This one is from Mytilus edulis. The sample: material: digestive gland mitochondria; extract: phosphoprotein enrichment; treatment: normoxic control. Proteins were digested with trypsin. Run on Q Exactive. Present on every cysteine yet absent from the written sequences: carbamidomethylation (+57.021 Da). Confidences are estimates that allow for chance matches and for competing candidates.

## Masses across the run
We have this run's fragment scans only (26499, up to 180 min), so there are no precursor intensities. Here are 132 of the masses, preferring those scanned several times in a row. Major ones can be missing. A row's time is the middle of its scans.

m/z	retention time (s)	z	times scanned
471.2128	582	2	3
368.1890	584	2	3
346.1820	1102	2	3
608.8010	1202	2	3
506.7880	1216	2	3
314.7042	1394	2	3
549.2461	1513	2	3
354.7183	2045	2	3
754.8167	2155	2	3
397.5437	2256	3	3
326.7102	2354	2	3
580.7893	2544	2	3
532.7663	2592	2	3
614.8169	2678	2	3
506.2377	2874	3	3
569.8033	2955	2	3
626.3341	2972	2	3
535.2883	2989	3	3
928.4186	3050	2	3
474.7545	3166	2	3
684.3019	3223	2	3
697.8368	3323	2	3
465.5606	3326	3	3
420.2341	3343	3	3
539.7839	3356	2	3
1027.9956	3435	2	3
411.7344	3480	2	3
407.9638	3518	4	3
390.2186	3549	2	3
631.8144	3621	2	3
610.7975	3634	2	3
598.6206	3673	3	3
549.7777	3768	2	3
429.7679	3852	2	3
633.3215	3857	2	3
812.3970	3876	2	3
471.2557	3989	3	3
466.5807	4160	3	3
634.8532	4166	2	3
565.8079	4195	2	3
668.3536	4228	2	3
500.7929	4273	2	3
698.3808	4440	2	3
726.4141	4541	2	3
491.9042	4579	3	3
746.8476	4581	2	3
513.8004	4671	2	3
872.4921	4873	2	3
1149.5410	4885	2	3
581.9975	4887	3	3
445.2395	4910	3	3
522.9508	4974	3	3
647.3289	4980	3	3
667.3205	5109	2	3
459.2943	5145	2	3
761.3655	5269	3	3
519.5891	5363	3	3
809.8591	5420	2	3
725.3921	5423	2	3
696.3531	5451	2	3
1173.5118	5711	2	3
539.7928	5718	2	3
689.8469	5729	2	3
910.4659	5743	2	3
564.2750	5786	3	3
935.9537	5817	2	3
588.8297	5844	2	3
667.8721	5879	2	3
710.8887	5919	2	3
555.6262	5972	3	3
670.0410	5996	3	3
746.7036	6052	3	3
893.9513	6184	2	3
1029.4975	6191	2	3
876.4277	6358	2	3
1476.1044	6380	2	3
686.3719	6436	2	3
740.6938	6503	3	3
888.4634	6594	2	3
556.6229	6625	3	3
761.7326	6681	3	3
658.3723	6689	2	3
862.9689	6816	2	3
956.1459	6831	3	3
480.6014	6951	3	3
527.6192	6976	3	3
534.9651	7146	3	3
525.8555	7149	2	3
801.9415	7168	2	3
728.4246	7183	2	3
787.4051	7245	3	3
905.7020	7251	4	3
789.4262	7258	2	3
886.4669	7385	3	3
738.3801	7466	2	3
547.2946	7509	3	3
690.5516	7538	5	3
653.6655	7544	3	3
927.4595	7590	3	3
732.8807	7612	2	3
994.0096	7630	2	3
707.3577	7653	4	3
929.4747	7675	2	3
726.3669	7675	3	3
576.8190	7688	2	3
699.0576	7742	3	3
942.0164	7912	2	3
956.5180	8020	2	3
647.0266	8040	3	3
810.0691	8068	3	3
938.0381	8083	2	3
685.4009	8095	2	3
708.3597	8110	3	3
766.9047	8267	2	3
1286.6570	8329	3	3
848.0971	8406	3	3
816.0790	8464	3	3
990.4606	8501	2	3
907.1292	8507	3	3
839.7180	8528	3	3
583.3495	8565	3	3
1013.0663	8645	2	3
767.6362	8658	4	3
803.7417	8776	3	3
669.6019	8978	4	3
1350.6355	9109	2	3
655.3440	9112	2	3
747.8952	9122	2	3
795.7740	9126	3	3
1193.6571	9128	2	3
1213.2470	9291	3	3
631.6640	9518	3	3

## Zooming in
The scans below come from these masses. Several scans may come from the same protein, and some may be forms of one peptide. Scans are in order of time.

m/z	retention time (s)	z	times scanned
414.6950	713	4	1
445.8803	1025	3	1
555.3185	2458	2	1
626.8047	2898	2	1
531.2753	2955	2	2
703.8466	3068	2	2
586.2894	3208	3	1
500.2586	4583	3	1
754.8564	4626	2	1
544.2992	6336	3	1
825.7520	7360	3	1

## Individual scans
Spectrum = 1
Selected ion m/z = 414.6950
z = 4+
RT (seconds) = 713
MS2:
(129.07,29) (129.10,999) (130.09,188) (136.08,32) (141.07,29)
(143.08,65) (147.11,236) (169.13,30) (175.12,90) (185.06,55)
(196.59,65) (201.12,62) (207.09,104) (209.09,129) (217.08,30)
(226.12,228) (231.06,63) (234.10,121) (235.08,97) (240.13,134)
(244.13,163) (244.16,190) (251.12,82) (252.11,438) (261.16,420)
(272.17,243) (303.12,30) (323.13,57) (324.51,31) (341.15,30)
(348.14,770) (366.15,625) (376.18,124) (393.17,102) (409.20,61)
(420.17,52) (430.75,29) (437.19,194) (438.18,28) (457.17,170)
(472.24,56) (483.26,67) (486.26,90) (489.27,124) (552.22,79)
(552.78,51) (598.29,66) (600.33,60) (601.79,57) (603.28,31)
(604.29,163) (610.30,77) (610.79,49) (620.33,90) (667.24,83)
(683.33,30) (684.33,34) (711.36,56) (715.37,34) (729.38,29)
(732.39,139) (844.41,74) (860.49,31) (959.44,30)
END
Match: HNNADDEKKDLDNK (firm, 99%)
From: TOR1AIP (MEDL_7376, A0A8S3Q991)
Annotation: 129.10 y1-18, 348.14 b3-18, 366.15 b3, 252.11 b2, 261.16 y2, 147.11 y1, 437.19 b4, 130.09 y1-17, 604.29 y5, 244.13 y2-17, 732.39 y6, 376.18 y3, 489.27 y4, 234.10 b2-18, 235.08 b2-17, 486.26 y8-18^2+, 667.24 b6, 552.22 b5, 610.30 y10^2+, 231.06 internal DD, 409.20 a4, 601.79 y10-17^2+, 472.24 y4-17, 420.17 b4-17, 552.78 y9^2+, 715.37 y6-17, 860.49 y7, 430.75 y7^2+

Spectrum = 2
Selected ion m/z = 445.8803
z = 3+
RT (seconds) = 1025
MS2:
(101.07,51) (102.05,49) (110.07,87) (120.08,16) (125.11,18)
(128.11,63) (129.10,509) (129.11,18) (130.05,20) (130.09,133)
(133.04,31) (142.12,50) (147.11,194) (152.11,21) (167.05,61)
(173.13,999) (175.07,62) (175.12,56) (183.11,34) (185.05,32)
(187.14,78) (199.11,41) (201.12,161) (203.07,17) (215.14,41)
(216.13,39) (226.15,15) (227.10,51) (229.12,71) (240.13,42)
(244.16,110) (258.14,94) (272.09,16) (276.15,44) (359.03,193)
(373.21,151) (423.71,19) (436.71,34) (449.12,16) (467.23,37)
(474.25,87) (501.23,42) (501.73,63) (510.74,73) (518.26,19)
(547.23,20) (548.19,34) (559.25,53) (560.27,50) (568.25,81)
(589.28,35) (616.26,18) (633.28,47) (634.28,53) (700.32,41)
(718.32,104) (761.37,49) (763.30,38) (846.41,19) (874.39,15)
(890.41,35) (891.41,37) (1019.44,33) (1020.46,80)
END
Match: SLDSSKEDTPEK (firm, 99%)
From: TOR1AIP (MEDL_7376, A0A8S3Q991)
Annotation: 173.13 a2, 129.10 y1-18, 147.11 y1, 201.12 b2, 373.21 y3, 130.09 y1-17, 718.32 y6, 258.14 y2-18, 474.25 y4, 568.25 y10^2+, 510.74 y9^2+, 229.12 y4-17^2+, 501.73 y9-18^2+, 175.07 internal SS, 559.25 y10-18^2+, 227.10 internal PE, 102.05 imm. E, 276.15 y2, 700.32 y6-18, 199.11 internal TP, 216.13 internal SK, 467.23 y8^2+, 589.28 y5, 183.11 b2-18, 185.05 internal DS-18, 846.41 y7, 423.71 y7^2+, 203.07 internal DS

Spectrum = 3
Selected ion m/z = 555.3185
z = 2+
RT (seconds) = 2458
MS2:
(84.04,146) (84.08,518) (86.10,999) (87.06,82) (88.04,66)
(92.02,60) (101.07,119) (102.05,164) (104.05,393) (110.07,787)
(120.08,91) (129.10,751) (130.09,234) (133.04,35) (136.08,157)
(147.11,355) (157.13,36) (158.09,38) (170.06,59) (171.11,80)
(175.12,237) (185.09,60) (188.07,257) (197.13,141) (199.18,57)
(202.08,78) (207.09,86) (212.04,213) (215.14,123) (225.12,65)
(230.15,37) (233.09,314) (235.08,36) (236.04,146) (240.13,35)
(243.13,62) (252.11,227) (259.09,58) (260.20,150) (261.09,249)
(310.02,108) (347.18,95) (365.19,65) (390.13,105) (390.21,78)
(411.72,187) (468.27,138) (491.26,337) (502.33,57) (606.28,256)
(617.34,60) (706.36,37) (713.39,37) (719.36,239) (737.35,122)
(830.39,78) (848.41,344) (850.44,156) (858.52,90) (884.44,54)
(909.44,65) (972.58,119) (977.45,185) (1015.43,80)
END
Match: KEDLLNHIK (tentative, 55%)
From: KRAB (MEDL_18656, A0A8S3R4X7), if the peptide is right
Annotation: 86.10 imm. L/I, 110.07 imm. H, 129.10 y1-18, 84.08 imm. K-17, 147.11 y1, 130.09 y1-17, 102.05 imm. E, 850.44 b7, 260.20 y2, 84.04 imm. E-18, 87.06 imm. N, 88.04 imm. D, 365.19 internal LNH, 713.39 b6, 230.15 a2, 240.13 b2-18
Probable second peptide in the scan: MEELDTNTR/2 at m/z 554.75, with 175.12 y1, 261.09 b2, 390.21 y3, 491.26 y4, 606.28 y5, 719.36 y6, 848.41 y7, 977.45 y8

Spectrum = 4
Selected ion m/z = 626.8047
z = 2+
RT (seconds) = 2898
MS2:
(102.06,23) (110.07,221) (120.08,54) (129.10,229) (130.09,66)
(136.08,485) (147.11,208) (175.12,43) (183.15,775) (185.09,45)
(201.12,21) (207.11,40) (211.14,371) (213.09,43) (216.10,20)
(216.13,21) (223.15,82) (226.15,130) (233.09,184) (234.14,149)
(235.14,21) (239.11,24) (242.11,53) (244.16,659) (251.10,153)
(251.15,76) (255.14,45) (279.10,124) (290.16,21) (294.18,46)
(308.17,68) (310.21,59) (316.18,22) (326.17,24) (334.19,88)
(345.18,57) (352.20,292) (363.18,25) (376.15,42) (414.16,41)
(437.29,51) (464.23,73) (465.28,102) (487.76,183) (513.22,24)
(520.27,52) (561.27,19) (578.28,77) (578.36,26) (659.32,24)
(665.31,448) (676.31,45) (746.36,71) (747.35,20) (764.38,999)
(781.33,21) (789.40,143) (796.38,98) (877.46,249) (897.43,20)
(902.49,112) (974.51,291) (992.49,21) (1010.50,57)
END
Match: YDPIVSNTESK (firm, 99%)
From: CASP2 (MEDL_18066, A0A8S3R4B8)
Annotation: 764.38 y7, 183.15 internal PI-28, 136.08 imm. Y, 665.31 y6, 211.14 internal PI, 974.51 y9, 877.46 y8, 129.10 y1-18, 147.11 y1, 487.76 y9^2+, 251.10 a2, 234.14 y2, 279.10 b2, 578.28 y5, 464.23 y4, 746.36 y7-18, 130.09 y1-17, 310.21 internal PIV, 345.18 y3-18, 185.09 internal DP-28, 213.09 internal DP, 376.15 b3, 363.18 y3, 326.17 internal DPI, 102.06 imm. E, 216.13 y2-18, 216.10 internal NT, 747.35 y7-17

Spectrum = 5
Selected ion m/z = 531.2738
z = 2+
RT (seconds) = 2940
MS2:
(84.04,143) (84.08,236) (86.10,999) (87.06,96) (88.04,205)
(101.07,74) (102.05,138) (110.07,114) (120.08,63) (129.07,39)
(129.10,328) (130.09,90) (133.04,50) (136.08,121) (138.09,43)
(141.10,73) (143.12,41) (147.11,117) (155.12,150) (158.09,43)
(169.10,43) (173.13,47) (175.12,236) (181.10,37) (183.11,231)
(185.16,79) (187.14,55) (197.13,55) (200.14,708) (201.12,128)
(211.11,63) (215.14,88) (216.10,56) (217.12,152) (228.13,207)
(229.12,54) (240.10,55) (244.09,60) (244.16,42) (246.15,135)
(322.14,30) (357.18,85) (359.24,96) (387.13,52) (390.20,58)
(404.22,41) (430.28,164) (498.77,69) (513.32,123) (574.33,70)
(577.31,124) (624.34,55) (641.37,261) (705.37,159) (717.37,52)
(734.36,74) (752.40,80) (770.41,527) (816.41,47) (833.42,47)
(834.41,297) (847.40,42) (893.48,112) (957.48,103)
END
Match: NLEQM(ox)ALAR (firm, 99%)
From: Endonuclease (MEDL_34377, A0A8S3SQ46)
Annotation: 86.10 imm. L/I, 200.14 a2, 770.41 y7-64, 834.41 y7, 641.37 y6-64, 175.12 y1, 228.13 b2, 430.28 y4, 705.37 y6, 84.04 imm. E-18, 102.05 imm. E, 246.15 y2, 577.31 y5, 513.32 y5-64, 359.24 y3, 87.06 a1, 357.18 b3, 752.40 b7-64, 101.07 imm. Q, 211.11 b2-17, 158.09 y1-17

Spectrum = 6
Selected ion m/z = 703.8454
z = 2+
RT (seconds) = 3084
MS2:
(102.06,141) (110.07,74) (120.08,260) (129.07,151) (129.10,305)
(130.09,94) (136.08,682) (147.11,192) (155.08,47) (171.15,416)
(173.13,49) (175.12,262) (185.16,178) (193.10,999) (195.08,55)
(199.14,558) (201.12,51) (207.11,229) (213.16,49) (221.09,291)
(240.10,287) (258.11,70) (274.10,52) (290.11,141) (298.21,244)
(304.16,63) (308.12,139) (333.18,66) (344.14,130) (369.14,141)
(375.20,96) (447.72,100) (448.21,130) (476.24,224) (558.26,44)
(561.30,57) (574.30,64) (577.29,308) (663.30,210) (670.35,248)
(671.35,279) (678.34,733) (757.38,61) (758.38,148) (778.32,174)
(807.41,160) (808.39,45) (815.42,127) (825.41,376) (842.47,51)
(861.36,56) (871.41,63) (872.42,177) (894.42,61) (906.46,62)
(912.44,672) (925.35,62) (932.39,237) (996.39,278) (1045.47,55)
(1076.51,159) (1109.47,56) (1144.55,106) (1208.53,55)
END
Match: VVVIAM(ox)DGSADADK (firm, 99%)
From: UspA domain-containing protein (MEDL_44993, A0A8S3TPE3)
Annotation: 199.14 b2, 171.15 a2, 129.10 y1-18, 996.39 y10, 298.21 b3, 932.39 y10-64, 663.30 y7, 147.11 y1, 778.32 y8, 448.21 y4, 1144.55 y12-64, 130.09 y1-17, 258.11 internal ADA, 333.18 y3, 925.35 y9, 1109.47 y11, 1208.53 y12, 1045.47 y11-64, 274.10 internal SAD

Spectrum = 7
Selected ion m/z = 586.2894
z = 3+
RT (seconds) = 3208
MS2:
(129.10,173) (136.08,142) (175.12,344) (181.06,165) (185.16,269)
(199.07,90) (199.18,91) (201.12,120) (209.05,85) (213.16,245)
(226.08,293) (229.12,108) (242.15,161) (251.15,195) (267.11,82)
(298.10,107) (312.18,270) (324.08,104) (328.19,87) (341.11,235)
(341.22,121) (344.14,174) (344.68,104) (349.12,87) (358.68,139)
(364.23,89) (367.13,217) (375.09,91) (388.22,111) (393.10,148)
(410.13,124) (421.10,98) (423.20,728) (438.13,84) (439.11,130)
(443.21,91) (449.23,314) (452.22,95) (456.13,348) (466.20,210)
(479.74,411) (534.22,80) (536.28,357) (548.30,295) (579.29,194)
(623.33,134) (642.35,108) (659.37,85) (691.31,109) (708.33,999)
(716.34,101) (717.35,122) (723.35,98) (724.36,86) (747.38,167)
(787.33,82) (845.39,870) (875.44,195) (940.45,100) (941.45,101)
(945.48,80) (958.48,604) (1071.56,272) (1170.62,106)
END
Match: ENDDIVILHCVHHR (firm, 99%)
From: UspA domain-containing protein (MEDL_44993, A0A8S3TPE3)
Annotation: 708.33 y5, 845.39 y6, 423.20 y6^2+, 958.48 y7, 479.74 y7^2+, 536.28 y8^2+, 456.13 b4-18, 175.12 y1, 449.23 y3, 548.30 y4, 226.08 b2-18, 1071.56 y8, 312.18 y2, 185.16 internal IV-28, 213.16 internal IV, 341.11 b3-18, 251.15 internal LH, 344.14 internal DDI, 201.12 internal DI-28, 691.31 y5-17, 642.35 y10^2+, 229.12 internal DI, 298.10 internal HC, 1170.62 y9, 941.45 y7-17, 723.35 b12^2+, 443.21 internal DDIV, 364.23 internal ILH, 328.19 internal DIV, 534.22 internal HCVH

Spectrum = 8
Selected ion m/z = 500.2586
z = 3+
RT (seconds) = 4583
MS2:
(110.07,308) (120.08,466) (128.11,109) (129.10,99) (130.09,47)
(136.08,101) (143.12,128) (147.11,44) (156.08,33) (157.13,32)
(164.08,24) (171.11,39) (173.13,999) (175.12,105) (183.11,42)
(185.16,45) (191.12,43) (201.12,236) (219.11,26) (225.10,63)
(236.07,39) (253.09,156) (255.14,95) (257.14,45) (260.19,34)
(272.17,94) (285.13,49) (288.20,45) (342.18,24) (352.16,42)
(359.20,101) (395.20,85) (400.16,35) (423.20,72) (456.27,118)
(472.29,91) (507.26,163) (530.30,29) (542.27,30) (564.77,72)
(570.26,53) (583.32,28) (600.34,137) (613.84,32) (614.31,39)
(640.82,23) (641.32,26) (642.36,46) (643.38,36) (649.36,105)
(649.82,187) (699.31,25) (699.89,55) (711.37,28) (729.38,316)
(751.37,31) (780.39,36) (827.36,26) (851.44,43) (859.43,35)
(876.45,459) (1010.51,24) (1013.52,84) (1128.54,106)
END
Match: SLAVDHFEQLSPR (firm, 99%)
From: TOR1AIP (MEDL_7376, A0A8S3Q991)
Annotation: 173.13 a2, 120.08 imm. F, 876.45 y7, 729.38 y6, 110.07 imm. H, 201.12 b2, 649.82 y11^2+, 507.26 y8^2+, 253.09 internal DH, 600.34 y5, 143.12 internal AV-28, 1128.54 y9, 175.12 y1, 359.20 y3, 255.14 y2-17, 272.17 y2, 472.29 y4, 1013.52 y8, 564.77 y9^2+, 423.20 internal AVDH, 225.10 internal DH-28, 285.13 internal HF, 257.14 internal HF-28, 352.16 internal VDH, 183.11 b2-18, 171.11 internal AV, 400.16 internal DHF, 859.43 y7-17, 711.37 y6-18, 583.32 y5-17, 641.32 y11-18^2+ 13C, 342.18 y3-17, 640.82 y11-18^2+

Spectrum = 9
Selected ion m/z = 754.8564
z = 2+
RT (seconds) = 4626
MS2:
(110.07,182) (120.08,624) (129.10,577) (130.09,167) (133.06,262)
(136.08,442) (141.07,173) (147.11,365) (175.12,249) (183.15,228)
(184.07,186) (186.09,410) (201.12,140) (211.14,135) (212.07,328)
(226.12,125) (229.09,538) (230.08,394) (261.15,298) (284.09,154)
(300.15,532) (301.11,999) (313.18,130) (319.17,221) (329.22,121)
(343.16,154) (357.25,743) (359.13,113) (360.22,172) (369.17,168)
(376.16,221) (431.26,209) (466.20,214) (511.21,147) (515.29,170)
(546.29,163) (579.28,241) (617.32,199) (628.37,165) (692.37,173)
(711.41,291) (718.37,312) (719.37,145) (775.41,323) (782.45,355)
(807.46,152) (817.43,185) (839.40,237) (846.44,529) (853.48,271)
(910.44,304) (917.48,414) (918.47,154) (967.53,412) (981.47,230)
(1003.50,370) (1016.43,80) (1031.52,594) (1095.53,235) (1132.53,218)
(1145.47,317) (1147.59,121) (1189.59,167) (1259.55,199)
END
Match: ANDLNAAM(ox)IIM(ox)GSR (good, 90%)
From: UspA domain-containing protein (MEDL_44993, A0A8S3TPE3)
Annotation: 301.11 b3, 1031.52 y10-64, 846.44 y8-64, 917.48 y9-64, 186.09 b2, 775.41 y7-64, 910.44 y8, 175.12 y1, 579.28 y5, 839.40 y7, 1095.53 y10, 981.47 y9, 319.17 y3, 466.20 y4, 692.37 y6, 515.29 y5-64, 628.37 y6-64, 284.09 b3-17, 511.21 b5-17

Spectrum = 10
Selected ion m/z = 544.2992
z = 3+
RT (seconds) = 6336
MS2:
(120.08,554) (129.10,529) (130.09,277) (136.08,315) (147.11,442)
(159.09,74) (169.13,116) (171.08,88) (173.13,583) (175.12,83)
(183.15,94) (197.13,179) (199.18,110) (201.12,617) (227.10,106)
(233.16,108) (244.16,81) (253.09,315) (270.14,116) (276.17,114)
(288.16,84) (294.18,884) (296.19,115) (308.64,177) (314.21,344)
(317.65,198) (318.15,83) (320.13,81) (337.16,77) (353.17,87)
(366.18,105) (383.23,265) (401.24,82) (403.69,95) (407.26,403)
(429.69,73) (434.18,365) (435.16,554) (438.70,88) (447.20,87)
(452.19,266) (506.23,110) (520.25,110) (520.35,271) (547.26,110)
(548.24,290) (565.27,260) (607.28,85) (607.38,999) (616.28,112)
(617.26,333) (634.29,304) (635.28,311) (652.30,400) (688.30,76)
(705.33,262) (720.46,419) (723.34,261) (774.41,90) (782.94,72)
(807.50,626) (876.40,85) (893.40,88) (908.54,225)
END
Match: QAHDLSATSLSLLFK (firm, 99%)
From: CASP2 (MEDL_18066, A0A8S3R4B8)
Annotation: 607.38 y5, 294.18 y2, 807.50 y7, 201.12 internal LS, 173.13 internal LS-28, 120.08 imm. F, 435.16 b4-17, 129.10 y1-18, 147.11 y1, 720.46 y6, 407.26 y3, 652.30 b6, 434.18 b4-18, 314.21 internal LSL, 253.09 internal HD, 634.29 b6-18, 548.24 b5-17, 130.09 y1-17, 520.35 y4, 452.19 b4, 705.33 b7-18, 723.34 b7, 565.27 b5, 908.54 y8, 317.65 b6-18^2+, 270.14 internal SLS-18, 296.19 internal LSL-18, 276.17 y2-18, 547.26 b5-18, 366.18 internal HDL, 403.69 b8-18^2+, 893.40 b9-18, 447.20 b9-18^2+, 288.16 internal SLS, 401.24 internal SLSL, 320.13 b3-17, 337.16 b3

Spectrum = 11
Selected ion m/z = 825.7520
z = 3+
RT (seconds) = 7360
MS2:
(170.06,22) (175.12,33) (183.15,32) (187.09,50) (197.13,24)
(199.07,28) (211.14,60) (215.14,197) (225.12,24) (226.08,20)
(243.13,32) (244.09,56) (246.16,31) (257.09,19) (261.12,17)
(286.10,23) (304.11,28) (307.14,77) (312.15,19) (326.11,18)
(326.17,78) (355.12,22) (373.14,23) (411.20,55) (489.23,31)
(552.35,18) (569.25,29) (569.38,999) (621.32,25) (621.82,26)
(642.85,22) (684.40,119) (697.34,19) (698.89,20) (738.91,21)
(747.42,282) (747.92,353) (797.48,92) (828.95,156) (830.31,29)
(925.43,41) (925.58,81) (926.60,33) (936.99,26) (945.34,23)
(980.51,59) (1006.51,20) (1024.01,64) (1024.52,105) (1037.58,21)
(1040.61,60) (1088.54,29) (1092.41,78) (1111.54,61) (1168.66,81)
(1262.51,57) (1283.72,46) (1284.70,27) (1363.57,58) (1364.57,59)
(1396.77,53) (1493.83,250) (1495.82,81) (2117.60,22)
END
Match: ELWSSSEYPLDQDKIDPLIAR (firm, 99%)
From: TOR1AIP (MEDL_7376, A0A8S3Q991)
Annotation: 569.38 y5, 747.92 y13^2+ 13C, 747.42 y13^2+, 1493.83 y13, 215.14 a2, 828.95 y14^2+, 684.40 y6, 797.48 y7, 925.58 y8, 1168.66 y10, 326.17 internal PLD, 1024.01 y18^2+, 211.14 internal PL, 1040.61 y9, 980.51 y17^2+, 244.09 internal DQ, 411.20 b3-18, 1396.77 y12, 175.12 y1, 243.13 b2, 183.15 internal PL-28, 489.23 internal YPLD, 246.16 y2, 569.25 internal PLDQD, 304.11 internal SSE, 936.99 y16^2+, 225.12 b2-18, 286.10 internal SSE-18, 738.91 y13-17^2+, 698.89 y12^2+, 697.34 internal PLDQDK, 552.35 y5-17, 261.12 internal YP

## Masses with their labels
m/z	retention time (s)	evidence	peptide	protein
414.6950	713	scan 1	HNNADDEKKDLDNK	TOR1AIP (A0A8S3Q991)
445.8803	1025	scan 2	SLDSSKEDTPEK	TOR1AIP (A0A8S3Q991)
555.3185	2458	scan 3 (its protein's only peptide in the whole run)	KEDLLNHIK (uncertain)	KRAB (A0A8S3R4X7), if the peptide is right (rests on one peptide)
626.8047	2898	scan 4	YDPIVSNTESK	CASP2 (A0A8S3R4B8)
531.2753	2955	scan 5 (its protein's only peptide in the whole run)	NLEQM(ox)ALAR	Endonuclease (A0A8S3SQ46) (rests on one peptide)
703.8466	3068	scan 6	VVVIAM(ox)DGSADADK	UspA domain-containing protein (A0A8S3TPE3)
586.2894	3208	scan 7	ENDDIVILHCVHHR	UspA domain-containing protein (A0A8S3TPE3)
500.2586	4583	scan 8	SLAVDHFEQLSPR	TOR1AIP (A0A8S3Q991)
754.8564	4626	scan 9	ANDLNAAM(ox)IIM(ox)GSR	UspA domain-containing protein (A0A8S3TPE3)
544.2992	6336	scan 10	QAHDLSATSLSLLFK	CASP2 (A0A8S3R4B8)
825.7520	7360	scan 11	ELWSSSEYPLDQDKIDPLIAR	TOR1AIP (A0A8S3Q991)

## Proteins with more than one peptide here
- Scans 1, 2, 8 and 11: 4 peptides of TOR1AIP (MEDL_7376, A0A8S3Q991). These scans cover residues 40-51, 227-240, 252-264 and 311-331 of its 347 residues.
- Scans 4 and 10: 2 peptides of CASP2 (MEDL_18066, A0A8S3R4B8). These scans cover residues 298-312 and 435-445 of its 499 residues.
- Scans 6, 7 and 9: 3 peptides of UspA domain-containing protein (MEDL_44993, A0A8S3TPE3). These scans cover residues 7-20, 32-45 and 109-122 of its 152 residues.